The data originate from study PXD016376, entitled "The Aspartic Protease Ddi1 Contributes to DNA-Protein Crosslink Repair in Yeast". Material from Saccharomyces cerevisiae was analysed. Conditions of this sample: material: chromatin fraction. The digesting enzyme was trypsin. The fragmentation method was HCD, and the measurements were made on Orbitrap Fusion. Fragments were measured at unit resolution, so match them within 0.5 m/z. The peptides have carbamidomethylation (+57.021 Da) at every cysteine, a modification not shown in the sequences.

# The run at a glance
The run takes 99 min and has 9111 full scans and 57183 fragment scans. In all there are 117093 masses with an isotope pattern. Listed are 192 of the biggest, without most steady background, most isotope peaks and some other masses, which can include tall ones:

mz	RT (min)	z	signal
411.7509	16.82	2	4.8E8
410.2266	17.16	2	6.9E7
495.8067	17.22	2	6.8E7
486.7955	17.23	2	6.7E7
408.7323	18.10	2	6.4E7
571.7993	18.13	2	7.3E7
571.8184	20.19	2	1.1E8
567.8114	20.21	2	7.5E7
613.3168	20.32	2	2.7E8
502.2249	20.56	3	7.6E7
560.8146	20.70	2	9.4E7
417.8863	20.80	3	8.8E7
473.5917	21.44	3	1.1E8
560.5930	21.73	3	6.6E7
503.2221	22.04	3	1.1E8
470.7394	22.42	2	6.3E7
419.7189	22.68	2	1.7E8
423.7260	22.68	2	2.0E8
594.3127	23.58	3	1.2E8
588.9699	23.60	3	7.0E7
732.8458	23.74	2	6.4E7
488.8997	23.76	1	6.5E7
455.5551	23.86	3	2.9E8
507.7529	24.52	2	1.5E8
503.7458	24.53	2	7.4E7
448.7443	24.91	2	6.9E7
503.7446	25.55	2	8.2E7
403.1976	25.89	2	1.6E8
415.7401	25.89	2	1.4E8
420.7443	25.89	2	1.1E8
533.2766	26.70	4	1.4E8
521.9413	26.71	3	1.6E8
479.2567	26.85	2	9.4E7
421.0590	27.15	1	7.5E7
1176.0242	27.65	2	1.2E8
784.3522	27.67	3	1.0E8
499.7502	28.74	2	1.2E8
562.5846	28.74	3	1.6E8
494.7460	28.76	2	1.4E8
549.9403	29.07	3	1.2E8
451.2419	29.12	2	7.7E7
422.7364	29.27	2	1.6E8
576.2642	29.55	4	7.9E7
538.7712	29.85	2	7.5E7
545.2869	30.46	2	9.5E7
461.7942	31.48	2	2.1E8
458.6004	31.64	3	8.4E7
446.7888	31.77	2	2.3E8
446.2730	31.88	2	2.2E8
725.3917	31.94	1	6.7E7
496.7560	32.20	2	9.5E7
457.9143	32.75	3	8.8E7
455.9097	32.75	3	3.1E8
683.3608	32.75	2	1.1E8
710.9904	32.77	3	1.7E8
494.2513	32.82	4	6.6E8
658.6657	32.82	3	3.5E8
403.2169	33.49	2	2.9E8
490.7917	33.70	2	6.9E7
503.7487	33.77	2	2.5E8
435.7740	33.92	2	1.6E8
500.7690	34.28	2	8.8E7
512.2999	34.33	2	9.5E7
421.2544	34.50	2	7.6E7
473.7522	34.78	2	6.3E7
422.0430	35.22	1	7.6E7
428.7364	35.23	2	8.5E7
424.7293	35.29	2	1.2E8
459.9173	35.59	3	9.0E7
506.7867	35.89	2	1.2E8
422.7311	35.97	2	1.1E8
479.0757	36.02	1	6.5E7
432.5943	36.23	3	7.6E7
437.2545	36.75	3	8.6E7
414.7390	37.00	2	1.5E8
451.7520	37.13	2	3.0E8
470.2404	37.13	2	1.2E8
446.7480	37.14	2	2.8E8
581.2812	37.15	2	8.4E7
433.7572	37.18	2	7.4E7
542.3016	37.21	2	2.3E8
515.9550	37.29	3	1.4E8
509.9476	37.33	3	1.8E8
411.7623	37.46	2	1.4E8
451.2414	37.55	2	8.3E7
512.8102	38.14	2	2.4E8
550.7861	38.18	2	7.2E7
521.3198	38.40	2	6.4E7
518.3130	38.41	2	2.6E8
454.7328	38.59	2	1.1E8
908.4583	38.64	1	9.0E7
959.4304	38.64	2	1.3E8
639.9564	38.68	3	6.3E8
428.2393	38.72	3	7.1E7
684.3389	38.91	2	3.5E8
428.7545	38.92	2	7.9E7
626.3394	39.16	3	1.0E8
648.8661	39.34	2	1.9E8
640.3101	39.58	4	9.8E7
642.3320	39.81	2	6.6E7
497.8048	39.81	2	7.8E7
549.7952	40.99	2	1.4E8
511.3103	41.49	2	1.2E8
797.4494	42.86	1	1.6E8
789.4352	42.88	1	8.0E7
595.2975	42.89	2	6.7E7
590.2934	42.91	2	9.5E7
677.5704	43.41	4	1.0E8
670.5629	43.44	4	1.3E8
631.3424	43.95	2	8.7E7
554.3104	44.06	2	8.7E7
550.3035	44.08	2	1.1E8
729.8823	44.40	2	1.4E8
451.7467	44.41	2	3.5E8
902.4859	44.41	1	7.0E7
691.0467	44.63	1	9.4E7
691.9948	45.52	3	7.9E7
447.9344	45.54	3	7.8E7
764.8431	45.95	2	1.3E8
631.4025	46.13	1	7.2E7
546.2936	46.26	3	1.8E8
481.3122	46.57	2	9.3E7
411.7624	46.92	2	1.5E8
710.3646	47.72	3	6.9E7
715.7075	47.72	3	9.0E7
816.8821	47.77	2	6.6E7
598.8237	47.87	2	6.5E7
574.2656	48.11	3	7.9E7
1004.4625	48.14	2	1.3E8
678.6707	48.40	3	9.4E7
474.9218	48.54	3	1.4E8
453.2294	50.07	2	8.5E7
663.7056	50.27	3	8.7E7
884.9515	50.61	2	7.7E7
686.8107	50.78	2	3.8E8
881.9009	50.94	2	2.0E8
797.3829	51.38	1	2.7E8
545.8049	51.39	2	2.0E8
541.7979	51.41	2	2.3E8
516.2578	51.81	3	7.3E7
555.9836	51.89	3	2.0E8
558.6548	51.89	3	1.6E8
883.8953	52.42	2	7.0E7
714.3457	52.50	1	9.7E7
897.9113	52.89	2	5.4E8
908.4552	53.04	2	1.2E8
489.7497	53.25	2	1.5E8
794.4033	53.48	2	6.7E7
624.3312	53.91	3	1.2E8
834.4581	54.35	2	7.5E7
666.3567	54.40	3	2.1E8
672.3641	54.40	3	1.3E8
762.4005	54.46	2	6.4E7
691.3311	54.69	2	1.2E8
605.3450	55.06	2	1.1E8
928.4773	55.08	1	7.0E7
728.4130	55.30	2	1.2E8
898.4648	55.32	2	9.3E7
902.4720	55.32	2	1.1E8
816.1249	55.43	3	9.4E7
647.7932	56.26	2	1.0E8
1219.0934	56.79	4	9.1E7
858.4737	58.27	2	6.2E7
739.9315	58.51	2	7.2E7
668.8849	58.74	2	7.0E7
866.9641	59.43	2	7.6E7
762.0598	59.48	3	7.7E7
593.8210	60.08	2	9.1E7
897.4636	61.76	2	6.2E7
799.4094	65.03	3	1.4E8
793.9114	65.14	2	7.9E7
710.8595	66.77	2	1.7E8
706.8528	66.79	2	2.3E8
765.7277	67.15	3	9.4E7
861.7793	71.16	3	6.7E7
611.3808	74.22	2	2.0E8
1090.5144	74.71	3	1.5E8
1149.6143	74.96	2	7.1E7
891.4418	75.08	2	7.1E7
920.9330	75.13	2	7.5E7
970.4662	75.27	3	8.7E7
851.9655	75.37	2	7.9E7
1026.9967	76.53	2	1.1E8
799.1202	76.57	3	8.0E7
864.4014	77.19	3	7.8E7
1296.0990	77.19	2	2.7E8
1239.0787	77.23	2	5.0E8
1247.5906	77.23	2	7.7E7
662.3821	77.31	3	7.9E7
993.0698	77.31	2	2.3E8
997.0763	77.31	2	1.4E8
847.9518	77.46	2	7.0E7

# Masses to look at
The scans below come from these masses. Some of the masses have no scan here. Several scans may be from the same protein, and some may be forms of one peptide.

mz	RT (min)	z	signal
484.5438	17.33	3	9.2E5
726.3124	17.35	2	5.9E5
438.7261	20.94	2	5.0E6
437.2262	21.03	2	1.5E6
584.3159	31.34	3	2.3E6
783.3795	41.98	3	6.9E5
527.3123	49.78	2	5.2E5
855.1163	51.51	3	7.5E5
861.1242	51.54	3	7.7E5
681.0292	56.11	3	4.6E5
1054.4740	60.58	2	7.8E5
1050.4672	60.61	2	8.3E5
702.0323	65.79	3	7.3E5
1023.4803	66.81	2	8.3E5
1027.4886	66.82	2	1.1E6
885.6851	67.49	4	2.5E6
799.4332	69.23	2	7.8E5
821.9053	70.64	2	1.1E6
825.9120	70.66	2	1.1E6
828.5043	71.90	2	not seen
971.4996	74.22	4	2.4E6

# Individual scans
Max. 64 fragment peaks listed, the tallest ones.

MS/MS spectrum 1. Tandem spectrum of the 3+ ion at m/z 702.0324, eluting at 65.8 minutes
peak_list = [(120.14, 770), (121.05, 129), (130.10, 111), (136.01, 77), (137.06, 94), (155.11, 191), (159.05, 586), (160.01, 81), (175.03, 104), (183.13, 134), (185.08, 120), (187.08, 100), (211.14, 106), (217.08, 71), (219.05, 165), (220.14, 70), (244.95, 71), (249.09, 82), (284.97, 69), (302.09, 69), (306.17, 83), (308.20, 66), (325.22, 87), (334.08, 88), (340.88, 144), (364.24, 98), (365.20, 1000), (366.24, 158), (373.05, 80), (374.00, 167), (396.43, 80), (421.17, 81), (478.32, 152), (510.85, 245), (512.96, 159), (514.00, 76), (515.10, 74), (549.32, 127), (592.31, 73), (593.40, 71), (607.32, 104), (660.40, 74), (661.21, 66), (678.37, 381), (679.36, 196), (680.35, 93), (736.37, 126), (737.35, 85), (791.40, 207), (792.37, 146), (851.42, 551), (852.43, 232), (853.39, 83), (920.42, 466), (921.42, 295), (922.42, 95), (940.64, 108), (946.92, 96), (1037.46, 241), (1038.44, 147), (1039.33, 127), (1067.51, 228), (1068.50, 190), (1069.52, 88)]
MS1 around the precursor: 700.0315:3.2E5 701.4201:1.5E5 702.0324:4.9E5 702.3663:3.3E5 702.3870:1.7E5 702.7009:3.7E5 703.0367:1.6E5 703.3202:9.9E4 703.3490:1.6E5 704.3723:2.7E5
Match: LHGLQELEFWDEEIPIK[+8.0142] (confidence 99%)
Fragment ions: immonium F 120.14, y1-H2O+ 137.06, y1+ 155.11, immonium W 159.05, y3++ 183.13, b4++ 211.14, b3+ 308.20, y3+ 365.20, y3+ isotope 366.24, b7++ 396.43, b4+ 421.17, y4+ 478.32, b5+ 549.32, y5+ 607.32, b6-H2O+ 660.40, b6+ 678.37, b6+ isotope 679.36, y6+ 736.37, b7+ 791.40, y7+ 851.42, y7+ isotope 852.43, b8+ 920.42, b8+ isotope 921.42, y8+ 1037.46, y8+ isotope 1038.44, b9+ 1067.51, b9+ isotope 1068.50

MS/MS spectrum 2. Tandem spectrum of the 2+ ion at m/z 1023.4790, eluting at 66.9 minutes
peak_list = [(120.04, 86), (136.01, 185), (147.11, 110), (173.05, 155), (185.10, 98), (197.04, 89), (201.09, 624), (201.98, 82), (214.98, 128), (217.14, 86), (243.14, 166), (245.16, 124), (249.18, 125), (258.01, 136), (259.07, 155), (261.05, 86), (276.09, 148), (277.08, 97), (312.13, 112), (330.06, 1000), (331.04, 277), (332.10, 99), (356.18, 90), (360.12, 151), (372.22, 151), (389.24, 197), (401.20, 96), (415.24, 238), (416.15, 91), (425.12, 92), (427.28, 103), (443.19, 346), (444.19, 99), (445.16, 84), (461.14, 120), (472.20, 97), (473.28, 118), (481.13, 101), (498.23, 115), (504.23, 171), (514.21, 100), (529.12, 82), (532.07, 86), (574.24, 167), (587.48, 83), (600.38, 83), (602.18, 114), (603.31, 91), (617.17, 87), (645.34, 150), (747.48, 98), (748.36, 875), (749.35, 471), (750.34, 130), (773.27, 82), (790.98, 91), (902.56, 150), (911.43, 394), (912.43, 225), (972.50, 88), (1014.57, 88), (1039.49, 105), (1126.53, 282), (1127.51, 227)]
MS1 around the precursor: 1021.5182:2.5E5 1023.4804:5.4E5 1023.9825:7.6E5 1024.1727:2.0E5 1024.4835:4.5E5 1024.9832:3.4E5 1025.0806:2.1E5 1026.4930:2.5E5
Match: AEEIMAQFSQYPFDLEK (confidence 99%)
Fragment ions: immonium F 120.04, immonium Y 136.01, y1+ 147.11, a2+ 173.05, b2+ 201.09, y2-NH3+ 259.07, y2+ 276.09, b3-H2O+ 312.13, b3+ 330.06, y3-NH3+ 372.22, y3+ 389.24, a4+ 415.24, b4-H2O+ 425.12, b4+ 443.19, b4+ isotope 444.19, y4+ 504.23, b5+ 574.24, b6+ 645.34, y6+ 748.36, y6+ isotope 749.35, b7+ 773.27, y7+ 911.43, y7+ isotope 912.43, p-H2O++ 1014.57, y8+ 1039.49, y9+ 1126.53, y9+ isotope 1127.51

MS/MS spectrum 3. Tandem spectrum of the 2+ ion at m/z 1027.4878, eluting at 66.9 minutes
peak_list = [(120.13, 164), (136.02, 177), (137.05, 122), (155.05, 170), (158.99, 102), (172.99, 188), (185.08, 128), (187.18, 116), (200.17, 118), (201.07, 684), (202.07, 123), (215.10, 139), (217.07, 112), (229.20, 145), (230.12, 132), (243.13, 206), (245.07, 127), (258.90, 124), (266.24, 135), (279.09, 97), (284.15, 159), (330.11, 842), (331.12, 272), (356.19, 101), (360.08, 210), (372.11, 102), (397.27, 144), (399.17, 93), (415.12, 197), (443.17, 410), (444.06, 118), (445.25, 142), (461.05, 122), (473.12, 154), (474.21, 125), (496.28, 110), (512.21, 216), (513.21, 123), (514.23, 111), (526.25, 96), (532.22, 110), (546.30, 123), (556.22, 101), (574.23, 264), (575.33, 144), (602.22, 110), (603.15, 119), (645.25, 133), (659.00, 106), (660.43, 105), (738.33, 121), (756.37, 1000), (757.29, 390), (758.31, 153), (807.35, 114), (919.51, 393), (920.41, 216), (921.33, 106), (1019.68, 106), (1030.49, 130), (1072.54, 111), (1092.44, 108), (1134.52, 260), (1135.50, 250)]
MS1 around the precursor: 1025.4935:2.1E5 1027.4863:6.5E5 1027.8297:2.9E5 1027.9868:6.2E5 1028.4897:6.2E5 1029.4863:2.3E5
Relative to scan 2, the neutral mass is about 8.02 Da heavier. Recurring here: that scan's b2+, b3+, b4+, b5+ and b6+. Shifted by that mass: that scan's y1+ to 155.05, y2+ to 284.15, y3+ to 397.27, y4+ to 512.21, y6+ to 756.37.
Match: AEEIMAQFSQYPFDLEK[+8.0142] (confidence 99%)
Fragment ions: immonium F 120.13, immonium Y 136.02, y1+ 155.05, a2+ 172.99, b2+ 201.07, y2+ 284.15, b3+ 330.11, y3+ 397.27, a4+ 415.12, b4+ 443.17, b4+ isotope 444.06, y4+ 512.21, a5+ 546.30, b5-H2O+ 556.22, b5+ 574.23, b6+ 645.25, y6-H2O+ 738.33, y6+ 756.37, y6+ isotope 757.29, y7+ 919.51, y8-NH3+ 1030.49, y9+ 1134.52

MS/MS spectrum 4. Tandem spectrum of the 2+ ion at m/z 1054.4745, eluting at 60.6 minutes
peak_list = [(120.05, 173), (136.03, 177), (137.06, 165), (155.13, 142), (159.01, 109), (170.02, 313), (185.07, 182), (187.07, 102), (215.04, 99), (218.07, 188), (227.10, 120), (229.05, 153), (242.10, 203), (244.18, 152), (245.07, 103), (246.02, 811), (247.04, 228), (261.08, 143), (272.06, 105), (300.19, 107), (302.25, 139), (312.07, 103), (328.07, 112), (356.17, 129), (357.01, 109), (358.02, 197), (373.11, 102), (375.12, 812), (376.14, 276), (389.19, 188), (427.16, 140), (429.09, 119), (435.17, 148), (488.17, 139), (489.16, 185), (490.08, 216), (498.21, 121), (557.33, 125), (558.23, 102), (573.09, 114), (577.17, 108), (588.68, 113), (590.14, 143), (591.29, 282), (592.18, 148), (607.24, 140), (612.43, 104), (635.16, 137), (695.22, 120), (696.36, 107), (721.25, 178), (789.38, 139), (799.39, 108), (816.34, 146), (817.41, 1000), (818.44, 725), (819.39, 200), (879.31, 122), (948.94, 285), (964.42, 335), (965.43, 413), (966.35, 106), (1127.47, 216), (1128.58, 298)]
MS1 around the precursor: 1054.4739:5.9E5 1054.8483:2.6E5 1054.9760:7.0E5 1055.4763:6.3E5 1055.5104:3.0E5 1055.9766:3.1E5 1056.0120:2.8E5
Match: NMELSYNEYFPETTSFK[+8.0142] (confidence 99%)
Fragment ions: immonium F 120.05, immonium Y 136.03, y1+ 155.13, a2+ 218.07, b2-NH3+ 229.05, b2+ 246.02, y2+ 302.25, b3-NH3+ 358.02, b3+ 375.12, b3+ isotope 376.14, y3+ 389.19, b4+ 488.17, y5+ 591.29, b6-NH3+ 721.25, y7-H2O+ 799.39, y7+ 817.41, y8+ 964.42, y9+ 1127.47

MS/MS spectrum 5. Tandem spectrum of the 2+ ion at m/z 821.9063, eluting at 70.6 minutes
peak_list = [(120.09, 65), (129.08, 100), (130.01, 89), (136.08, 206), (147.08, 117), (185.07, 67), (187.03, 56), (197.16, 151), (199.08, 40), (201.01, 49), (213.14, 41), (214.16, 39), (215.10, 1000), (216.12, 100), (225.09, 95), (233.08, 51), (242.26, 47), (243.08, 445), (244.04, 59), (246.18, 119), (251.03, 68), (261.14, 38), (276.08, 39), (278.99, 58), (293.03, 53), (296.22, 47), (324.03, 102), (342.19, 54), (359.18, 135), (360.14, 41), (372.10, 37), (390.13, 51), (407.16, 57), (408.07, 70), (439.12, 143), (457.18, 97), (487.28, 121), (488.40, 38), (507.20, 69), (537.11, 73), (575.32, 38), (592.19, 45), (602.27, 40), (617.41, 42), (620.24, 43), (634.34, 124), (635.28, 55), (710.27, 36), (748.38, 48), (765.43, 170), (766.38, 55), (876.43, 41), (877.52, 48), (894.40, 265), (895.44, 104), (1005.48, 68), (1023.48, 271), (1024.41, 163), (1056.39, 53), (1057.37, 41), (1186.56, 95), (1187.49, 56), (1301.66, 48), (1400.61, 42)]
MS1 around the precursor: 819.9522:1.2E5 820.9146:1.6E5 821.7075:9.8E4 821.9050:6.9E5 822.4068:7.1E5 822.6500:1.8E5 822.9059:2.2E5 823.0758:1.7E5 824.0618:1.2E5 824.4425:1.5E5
Match: EIVDYEEMFQLVK (confidence 99%)
Fragment ions: immonium F 120.09, y1-H2O+ 129.08, immonium Y 136.08, y1+ 147.08, a2+ 215.10, b2-H2O+ 225.09, b2+ 243.08, y2+ 246.18, b3-H2O+ 324.03, y3+ 359.18, y3+ isotope 360.14, b4-H2O+ 439.12, b4+ 457.18, y4+ 487.28, y4+ isotope 488.40, a5+ 592.19, b5-H2O+ 602.27, y5-NH3+ 617.41, b5+ 620.24, y5+ 634.34, y5+ isotope 635.28, y6+ 765.43, y6+ isotope 766.38, y7-H2O+ 876.43, y7+ 894.40, y7+ isotope 895.44, y8-H2O+ 1005.48, y8+ 1023.48, y8+ isotope 1024.41, y9+ 1186.56, y9+ isotope 1187.49, y10+ 1301.66, y11+ 1400.61

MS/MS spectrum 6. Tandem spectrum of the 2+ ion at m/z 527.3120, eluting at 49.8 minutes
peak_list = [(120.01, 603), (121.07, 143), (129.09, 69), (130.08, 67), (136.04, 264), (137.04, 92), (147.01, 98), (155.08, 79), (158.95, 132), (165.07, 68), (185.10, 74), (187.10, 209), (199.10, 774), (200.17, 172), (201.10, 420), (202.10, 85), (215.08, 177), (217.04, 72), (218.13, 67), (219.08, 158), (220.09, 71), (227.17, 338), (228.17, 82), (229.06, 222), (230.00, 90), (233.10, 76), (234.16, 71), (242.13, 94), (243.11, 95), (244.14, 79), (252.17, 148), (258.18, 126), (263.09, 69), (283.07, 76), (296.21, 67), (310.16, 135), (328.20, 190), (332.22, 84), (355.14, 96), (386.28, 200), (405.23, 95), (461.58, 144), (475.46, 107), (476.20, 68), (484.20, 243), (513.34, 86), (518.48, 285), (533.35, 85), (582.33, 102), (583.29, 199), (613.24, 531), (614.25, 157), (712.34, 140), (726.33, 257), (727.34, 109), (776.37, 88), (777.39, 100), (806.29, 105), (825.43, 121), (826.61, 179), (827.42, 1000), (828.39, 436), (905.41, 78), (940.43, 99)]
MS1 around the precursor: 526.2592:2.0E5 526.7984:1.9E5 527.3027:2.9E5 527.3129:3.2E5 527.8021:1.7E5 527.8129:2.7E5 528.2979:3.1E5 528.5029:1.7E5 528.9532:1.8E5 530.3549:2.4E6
Match: LLTLEEIGR[+10.0083] (confidence 99%)
Fragment ions: y1+ 185.10, a2+ 199.10, b2+ 227.17, y2+ 242.13, b3-H2O+ 310.16, b3+ 328.20, y3+ 355.14, y4+ 484.20, p-H2O++ 518.48, y5+ 613.24, y5+ isotope 614.25, y6+ 726.33, y6+ isotope 727.34, y7+ 827.42, y7+ isotope 828.39, y8+ 940.43

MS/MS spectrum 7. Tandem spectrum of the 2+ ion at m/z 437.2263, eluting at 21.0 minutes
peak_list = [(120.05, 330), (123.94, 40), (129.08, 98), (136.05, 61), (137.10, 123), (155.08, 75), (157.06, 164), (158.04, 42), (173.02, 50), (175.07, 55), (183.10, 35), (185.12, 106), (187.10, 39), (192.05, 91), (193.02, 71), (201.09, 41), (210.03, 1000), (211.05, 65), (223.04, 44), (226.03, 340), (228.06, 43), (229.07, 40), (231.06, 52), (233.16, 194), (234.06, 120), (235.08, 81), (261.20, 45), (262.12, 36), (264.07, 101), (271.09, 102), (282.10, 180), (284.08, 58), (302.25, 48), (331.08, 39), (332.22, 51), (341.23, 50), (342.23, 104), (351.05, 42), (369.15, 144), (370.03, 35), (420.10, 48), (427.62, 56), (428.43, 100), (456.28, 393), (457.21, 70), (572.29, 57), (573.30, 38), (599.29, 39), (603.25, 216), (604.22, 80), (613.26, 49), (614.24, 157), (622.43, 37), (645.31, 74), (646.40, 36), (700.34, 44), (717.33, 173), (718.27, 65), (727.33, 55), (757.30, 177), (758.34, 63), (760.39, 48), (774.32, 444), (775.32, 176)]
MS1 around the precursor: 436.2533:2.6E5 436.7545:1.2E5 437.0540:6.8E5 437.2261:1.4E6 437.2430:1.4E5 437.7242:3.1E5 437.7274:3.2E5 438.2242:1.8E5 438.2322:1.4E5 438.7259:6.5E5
Match: VGNFSSPR[+10.0083] (confidence 99%)
Fragment ions: immonium F 120.05, a2+ 129.08, b2+ 157.06, y1+ 185.12, y2-H2O+ 264.07, b3+ 271.09, y2+ 282.10, y3+ 369.15, y3+ isotope 370.03, p-H2O++ 428.43, y4+ 456.28, y4+ isotope 457.21, y5+ 603.25, y5+ isotope 604.22, y6-NH3+ 700.34, y6+ 717.33, y6+ isotope 718.27, y7-NH3+ 757.30, y7-NH3+ isotope 758.34, y7+ 774.32, y7+ isotope 775.32

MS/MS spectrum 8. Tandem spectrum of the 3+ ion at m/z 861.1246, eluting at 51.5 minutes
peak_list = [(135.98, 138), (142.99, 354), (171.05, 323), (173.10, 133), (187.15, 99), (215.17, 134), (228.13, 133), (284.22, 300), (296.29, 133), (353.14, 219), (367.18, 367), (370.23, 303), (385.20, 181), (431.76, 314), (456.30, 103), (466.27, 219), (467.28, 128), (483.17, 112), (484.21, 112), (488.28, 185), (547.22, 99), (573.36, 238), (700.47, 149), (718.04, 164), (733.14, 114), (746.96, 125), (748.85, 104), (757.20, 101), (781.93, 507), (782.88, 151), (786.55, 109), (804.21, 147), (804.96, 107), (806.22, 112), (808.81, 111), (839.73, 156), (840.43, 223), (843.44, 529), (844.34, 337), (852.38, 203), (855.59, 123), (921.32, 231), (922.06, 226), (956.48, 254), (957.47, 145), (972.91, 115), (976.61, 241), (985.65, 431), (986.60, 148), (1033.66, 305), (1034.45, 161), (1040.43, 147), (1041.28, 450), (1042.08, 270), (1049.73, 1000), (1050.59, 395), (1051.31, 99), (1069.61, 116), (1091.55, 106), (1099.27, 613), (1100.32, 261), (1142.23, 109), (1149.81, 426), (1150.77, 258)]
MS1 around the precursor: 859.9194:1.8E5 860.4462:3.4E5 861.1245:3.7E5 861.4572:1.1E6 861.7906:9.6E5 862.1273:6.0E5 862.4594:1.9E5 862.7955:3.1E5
Match: GILTVQQYADR[+10.0083]EQLLGSSEISQK[+8.0142] (confidence 99%)
Fragment ions: immonium Y 135.98, b2+ 171.05, b3+ 284.22, b4-H2O+ 367.18, y3+ 370.23, b4+ 385.20, a5+ 456.30, b5-H2O+ or y4-NH3+ 466.27, y4+ 483.17, y13++ 746.96, b13++ 757.20, y7+ 786.55, y15++ 840.43, y8+ 843.44, y8+ isotope 844.34, y9+ 956.48, b18-H2O++ or y17-H2O++ 976.61, y17++ or b18++ 985.65, y18++ 1049.73, y10+ 1069.61, y19++ 1099.27, y20++ 1149.81

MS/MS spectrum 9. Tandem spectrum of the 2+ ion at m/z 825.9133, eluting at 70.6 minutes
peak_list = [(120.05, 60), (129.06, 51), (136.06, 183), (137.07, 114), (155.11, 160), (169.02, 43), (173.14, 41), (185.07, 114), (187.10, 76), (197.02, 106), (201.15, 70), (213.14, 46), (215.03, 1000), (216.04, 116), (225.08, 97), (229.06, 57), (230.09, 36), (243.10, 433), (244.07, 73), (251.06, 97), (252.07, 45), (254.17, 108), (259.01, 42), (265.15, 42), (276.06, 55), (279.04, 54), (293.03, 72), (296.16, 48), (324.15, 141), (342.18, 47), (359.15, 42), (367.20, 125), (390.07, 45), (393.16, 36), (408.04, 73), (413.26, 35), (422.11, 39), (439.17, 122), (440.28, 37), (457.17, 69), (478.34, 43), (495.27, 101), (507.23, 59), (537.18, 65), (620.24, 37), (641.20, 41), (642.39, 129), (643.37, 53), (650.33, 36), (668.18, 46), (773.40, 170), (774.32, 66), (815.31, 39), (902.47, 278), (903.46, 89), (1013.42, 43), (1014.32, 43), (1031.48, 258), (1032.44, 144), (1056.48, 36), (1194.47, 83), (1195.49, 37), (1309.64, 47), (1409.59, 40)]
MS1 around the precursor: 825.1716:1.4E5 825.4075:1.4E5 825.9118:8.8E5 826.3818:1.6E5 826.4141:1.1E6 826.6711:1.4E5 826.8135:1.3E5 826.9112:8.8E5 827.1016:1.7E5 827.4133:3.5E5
Compared with scan 5, this peptide measures about 8.01 Da heavier. The peaks in common include scan 5's b2+, b4+ and b5+. Moved by the same mass: scan 5's y1+ to 155.11, y2+ to 254.17, y3+ to 367.20, y4+ to 495.27, y5+ to 642.39.
Match: EIVDYEEMFQLVK[+8.0142] (confidence 99%)
Fragment ions: immonium F 120.05, immonium Y 136.06, y1+ 155.11, a2+ 215.03, b2-H2O+ 225.08, b2+ 243.10, y2+ 254.17, b3-H2O+ 324.15, b3+ 342.18, y3+ 367.20, b4-H2O+ 439.17, b4-H2O+ isotope 440.28, b4+ 457.17, y4-NH3+ 478.34, y4+ 495.27, y8-H2O++ 507.23, b5+ 620.24, y5+ 642.39, y5+ isotope 643.37, y6+ 773.40, y6+ isotope 774.32, y7+ 902.47, y7+ isotope 903.46, y8-H2O+ 1013.42, y8+ 1031.48, y8+ isotope 1032.44, y9+ 1194.47, y9+ isotope 1195.49, y10+ 1309.64

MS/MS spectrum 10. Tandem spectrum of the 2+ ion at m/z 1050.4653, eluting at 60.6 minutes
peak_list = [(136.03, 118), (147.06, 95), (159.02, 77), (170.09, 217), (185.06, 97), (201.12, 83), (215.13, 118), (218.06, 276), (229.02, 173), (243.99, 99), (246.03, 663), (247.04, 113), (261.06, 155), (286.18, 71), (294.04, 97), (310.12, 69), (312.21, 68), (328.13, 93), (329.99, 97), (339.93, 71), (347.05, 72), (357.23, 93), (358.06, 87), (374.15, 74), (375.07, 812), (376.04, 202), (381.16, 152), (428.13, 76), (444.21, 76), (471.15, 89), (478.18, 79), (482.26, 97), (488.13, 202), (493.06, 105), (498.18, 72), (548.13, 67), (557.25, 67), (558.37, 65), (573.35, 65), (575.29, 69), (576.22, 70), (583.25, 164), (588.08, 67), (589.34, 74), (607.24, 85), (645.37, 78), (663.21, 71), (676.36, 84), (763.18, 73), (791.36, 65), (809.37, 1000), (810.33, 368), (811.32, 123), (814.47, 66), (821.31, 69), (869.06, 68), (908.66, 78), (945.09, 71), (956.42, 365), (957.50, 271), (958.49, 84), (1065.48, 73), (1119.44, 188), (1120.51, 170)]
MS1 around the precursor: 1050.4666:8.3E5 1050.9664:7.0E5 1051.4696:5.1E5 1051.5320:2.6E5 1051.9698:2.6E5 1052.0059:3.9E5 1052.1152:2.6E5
Compared with scan 4, this peptide measures about 8.02 Da lighter. Recurring here: that scan's b2+, b3+ and b4+. Moved by the same mass: that scan's y1+ to 147.06, y2+ to 294.04, y3+ to 381.16, y5+ to 583.25, y7+ to 809.37.
Match: NMELSYNEYFPETTSFK (confidence 99%)
Fragment ions: immonium Y 136.03, y1+ 147.06, a2+ 218.06, b2-NH3+ 229.02, b2+ 246.03, y2+ 294.04, a3+ 347.05, b3+ 375.07, b3+ isotope 376.04, y3+ 381.16, b4-NH3+ 471.15, y4+ 482.26, b4+ 488.13, b5-H2O+ 557.25, b5+ 575.29, y5+ 583.25, y7-H2O+ 791.36, y7+ 809.37, y7+ isotope 810.33, y8+ 956.42, y8+ isotope 957.50, y9+ 1119.44

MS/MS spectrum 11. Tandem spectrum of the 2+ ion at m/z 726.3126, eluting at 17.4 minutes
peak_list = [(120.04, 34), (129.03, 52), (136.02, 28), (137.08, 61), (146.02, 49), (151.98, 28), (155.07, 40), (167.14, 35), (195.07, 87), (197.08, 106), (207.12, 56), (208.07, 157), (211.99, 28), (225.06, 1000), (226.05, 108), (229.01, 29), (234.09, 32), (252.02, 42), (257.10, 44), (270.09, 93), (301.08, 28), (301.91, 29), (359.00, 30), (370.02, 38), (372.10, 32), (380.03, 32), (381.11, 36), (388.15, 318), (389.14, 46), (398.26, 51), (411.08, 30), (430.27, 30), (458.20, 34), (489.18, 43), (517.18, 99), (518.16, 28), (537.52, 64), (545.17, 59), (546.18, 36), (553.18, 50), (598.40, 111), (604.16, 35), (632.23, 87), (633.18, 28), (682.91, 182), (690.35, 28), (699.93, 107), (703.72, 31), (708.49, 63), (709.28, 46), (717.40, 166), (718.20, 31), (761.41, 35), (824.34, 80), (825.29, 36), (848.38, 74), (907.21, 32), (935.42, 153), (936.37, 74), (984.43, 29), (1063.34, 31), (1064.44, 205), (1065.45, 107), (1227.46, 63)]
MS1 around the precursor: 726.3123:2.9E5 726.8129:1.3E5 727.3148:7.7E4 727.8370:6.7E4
Match: SHYESSESFQDK[+8.0142] (confidence 99%)
Fragment ions: immonium F 120.04, immonium Y 136.02, y1-H2O+ 137.08, y1+ 155.07, a2+ 197.08, b2-H2O+ 207.12, b2-NH3+ 208.07, b2+ 225.06, y2+ 270.09, b3+ 388.15, b3+ isotope 389.14, y3+ 398.26, a4+ 489.18, b4+ 517.18, b4+ isotope 518.16, y4+ 545.17, b5+ 604.16, y5+ 632.23, y5+ isotope 633.18, y11++ 682.91, p-H2O++ 717.40, y6+ 761.41, y7+ 848.38, b8+ 907.21, y8+ 935.42, y8+ isotope 936.37, y9+ 1064.44, y9+ isotope 1065.45, y10+ 1227.46

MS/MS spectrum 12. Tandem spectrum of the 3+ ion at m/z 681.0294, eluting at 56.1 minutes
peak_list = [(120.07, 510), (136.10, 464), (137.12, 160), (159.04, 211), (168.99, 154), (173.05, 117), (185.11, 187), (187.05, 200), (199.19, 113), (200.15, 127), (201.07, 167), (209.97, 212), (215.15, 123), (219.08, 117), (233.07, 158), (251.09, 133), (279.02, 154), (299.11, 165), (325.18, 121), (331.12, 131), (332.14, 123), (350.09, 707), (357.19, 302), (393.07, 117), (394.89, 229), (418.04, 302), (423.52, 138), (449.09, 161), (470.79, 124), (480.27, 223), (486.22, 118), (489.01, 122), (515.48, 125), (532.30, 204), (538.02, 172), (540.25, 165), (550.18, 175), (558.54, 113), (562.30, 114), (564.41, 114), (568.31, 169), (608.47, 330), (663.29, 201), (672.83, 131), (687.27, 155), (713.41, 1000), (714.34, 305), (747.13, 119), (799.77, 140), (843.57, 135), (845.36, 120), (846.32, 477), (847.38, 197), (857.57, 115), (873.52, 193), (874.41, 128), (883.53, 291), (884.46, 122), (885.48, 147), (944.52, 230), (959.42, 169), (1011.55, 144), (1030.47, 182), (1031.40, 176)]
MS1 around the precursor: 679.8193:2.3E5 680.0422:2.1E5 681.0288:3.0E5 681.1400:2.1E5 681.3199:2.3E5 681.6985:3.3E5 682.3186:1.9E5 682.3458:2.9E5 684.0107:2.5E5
Match: R[+10.0083]STNVYDLAQGLPVQFGR[+10.0083] (confidence 99%)
Fragment ions: immonium F 120.07, immonium Y 136.10, y1+ 185.11, y6++ 357.19, b8++ 480.27, a5+ 540.25, b5+ 568.31, b11++ 608.47, y6+ 713.41, y6+ isotope 714.34, b7+ 846.32, b7+ isotope 847.38, y8+ 883.53, y8+ isotope 884.46, b8+ 959.42, y9+ 1011.55, b9+ 1030.47

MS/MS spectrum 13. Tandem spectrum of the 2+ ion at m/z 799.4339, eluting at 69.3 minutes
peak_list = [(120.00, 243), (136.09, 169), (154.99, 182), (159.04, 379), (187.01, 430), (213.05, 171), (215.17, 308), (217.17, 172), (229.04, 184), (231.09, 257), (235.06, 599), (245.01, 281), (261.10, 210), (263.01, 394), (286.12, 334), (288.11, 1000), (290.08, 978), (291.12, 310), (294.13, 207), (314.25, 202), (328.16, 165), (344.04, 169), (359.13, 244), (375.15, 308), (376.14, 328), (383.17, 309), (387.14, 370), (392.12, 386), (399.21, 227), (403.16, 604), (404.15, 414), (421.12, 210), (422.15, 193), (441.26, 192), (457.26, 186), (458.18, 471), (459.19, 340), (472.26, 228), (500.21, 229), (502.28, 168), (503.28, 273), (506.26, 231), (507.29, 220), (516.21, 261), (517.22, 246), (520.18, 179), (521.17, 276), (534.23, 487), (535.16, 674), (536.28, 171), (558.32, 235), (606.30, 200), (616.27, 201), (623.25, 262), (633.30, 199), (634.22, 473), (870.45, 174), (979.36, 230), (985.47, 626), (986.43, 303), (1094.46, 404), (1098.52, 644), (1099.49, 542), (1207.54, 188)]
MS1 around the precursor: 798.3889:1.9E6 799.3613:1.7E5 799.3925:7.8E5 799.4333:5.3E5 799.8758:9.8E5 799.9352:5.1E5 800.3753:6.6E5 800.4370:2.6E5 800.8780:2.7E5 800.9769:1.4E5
Match: TGEVLLDETLQLMK[+8.0142] (confidence 99%)
Fragment ions: y1+ 154.99, b2+ 159.04, y2+ 286.12, b3+ 288.11, a4+ 359.13, b4+ 387.14, y3+ 399.21, a5+ 472.26, b5+ 500.21, y10++ 606.30, y5-NH3+ 623.25, y7+ 870.45, y8+ 985.47, y8+ isotope 986.43, y9+ 1098.52, y9+ isotope 1099.49

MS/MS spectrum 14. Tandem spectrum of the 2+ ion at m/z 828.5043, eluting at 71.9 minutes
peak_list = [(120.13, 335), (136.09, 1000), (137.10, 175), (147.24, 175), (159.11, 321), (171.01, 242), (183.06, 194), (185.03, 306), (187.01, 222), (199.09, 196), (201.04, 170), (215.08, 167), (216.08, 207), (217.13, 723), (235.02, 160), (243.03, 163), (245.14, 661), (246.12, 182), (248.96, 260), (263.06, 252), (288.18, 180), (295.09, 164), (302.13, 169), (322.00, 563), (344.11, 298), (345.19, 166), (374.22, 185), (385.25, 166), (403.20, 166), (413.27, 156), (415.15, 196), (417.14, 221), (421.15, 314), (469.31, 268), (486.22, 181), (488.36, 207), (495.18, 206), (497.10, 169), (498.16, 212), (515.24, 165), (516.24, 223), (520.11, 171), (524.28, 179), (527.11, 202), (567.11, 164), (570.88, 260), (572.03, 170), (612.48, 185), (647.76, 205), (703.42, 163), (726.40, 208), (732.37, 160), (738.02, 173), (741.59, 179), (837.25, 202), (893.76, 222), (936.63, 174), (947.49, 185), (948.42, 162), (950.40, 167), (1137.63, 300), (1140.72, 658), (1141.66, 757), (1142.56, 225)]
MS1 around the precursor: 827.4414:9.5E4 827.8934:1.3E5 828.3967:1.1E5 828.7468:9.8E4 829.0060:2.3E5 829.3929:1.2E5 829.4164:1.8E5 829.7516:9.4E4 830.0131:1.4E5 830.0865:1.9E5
Match: MIVATPIETTILLIK (confidence 99%)
Fragment ions: y1+ 147.24, a2+ 217.13, b2+ 245.14, b3+ 344.11, b4+ 415.15, y4-NH3+ 469.31, y4+ 486.22, a5+ 488.36, b5-H2O+ 498.16, b5+ 516.24, y10++ 570.88, b7+ 726.40, y10+ 1140.72

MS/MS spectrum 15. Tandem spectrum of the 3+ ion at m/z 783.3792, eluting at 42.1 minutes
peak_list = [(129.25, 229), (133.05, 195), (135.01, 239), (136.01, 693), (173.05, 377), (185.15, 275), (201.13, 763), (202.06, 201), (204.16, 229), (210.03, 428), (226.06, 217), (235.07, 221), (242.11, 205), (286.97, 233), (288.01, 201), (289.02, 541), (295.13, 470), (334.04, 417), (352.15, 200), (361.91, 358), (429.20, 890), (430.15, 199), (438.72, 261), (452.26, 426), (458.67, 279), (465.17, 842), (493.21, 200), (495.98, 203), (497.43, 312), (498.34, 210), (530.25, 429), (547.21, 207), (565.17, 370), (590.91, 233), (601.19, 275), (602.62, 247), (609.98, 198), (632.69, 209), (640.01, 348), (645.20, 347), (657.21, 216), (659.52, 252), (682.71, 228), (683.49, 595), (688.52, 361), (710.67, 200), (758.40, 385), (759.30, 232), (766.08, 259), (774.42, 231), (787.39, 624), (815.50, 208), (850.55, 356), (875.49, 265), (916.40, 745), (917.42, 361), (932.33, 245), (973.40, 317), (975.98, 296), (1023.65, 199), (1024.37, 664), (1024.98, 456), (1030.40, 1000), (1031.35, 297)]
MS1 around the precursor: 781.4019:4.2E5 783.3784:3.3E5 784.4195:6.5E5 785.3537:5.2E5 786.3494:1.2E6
Match: RLSDESVECQIGSQLDTPQGK isolated at M+1 (confidence 99%)
Fragment ions: b2++ 136.01, y2+ 204.16, a2+ 242.11, y4+ 429.20, y4+ isotope 430.15, b8++ 458.67, y5+ 530.25, b5+ 601.19, b10++ 602.62, y6+ 645.20, b11++ 659.52, y7+ 758.40, y7+ isotope 759.30, b7+ 787.39, b8+ 916.40, b8+ isotope 917.42, y9+ 973.40, y10+ 1030.40, y10+ isotope 1031.35

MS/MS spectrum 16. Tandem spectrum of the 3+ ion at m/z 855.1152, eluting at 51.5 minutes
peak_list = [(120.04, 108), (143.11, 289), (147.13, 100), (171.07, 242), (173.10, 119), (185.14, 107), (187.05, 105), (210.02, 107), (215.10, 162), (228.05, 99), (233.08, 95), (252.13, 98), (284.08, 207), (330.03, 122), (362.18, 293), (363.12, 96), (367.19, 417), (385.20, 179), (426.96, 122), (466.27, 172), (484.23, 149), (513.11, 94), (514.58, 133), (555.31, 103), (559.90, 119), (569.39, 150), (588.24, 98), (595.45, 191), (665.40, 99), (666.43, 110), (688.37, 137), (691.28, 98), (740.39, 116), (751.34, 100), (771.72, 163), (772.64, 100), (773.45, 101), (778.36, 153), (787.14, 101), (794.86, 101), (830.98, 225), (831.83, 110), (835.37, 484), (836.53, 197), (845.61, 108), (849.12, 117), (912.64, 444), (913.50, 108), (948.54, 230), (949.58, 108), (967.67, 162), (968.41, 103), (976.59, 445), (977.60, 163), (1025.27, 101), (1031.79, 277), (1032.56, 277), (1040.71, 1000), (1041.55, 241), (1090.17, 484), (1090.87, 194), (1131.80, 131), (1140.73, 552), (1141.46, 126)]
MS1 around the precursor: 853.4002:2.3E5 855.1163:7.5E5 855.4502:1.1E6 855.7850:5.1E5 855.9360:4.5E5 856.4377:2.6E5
Against scan 8, the neutral mass is about 18.03 Da lighter. Shared peaks include that scan's b2+, b3+ and b4+. Moved by the same mass, divided by the ion's charge: that scan's y15++ to 830.98, y18++ to 1040.71, y19++ to 1090.17, y20++ to 1140.73.
Match: GILTVQQYADREQLLGSSEISQK (confidence 99%)
Fragment ions: a2+ 143.11, y1+ 147.13, b2+ 171.07, b3+ 284.08, y3+ 362.18, y3+ isotope 363.12, b4-H2O+ 367.19, b4+ 385.20, b5-H2O+ 466.27, b5+ 484.23, y11++ 595.45, y6+ 691.28, b7+ 740.39, y7+ 778.36, y15++ 830.98, y8+ 835.37, y8+ isotope 836.53, p-H2O+++ 849.12, y16++ 912.64, y9+ 948.54, y9+ isotope 949.58, y17++ 976.59, y18++ 1040.71, y19++ 1090.17, y20++ 1140.73

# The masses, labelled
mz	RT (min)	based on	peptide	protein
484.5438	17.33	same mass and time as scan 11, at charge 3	SHYESSESFQDK[+8.0142]	TUM1
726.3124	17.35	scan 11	SHYESSESFQDK[+8.0142]	TUM1
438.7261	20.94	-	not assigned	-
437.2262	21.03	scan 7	VGNFSSPR[+10.0083]	TUM1
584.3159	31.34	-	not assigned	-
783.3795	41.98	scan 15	RLSDESVECQIGSQLDTPQGK isolated at M+1	SLH1
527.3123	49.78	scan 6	LLTLEEIGR[+10.0083]	SLH1
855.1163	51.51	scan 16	GILTVQQYADREQLLGSSEISQK	YGR111W
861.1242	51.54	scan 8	GILTVQQYADR[+10.0083]EQLLGSSEISQK[+8.0142]	YGR111W
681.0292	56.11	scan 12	R[+10.0083]STNVYDLAQGLPVQFGR[+10.0083]	YCK1
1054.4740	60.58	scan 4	NMELSYNEYFPETTSFK[+8.0142]	VPS74
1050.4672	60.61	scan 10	NMELSYNEYFPETTSFK	VPS74
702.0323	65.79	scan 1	LHGLQELEFWDEEIPIK[+8.0142]	YGR111W
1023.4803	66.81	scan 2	AEEIMAQFSQYPFDLEK	VPS74
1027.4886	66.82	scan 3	AEEIMAQFSQYPFDLEK[+8.0142]	VPS74
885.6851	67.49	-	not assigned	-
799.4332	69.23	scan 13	TGEVLLDETLQLMK[+8.0142]	VPS74
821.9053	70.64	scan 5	EIVDYEEMFQLVK	TUM1
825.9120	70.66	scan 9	EIVDYEEMFQLVK[+8.0142]	TUM1
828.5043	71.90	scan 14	MIVATPIETTILLIK	SLH1
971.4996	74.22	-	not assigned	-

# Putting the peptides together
- Scans 1, 8 and 16: 2 peptides of Uncharacterized protein YGR111W (YGR111W, P53265). These scans cover residues 34-56 and 334-350 of its 400 residues.
- Scans 2, 3, 4, 10 and 13: 3 peptides of Vacuolar protein sorting-associated protein 74 (VPS74, Q06385). These scans cover residues 136-149, 232-248 and 284-300 of its 345 residues.
- Scans 5, 7, 9 and 11: 3 peptides of Thiosulfate sulfurtransferase TUM1 (TUM1, Q08686). These scans cover residues 99-106 and 149-173 of its 304 residues.
- Scans 6, 14 and 15: 3 peptides of RQC trigger complex helicase SLH1 (SLH1, P53327). These scans cover residues 158-172, 853-873 and 1815-1823 of its 1967 residues.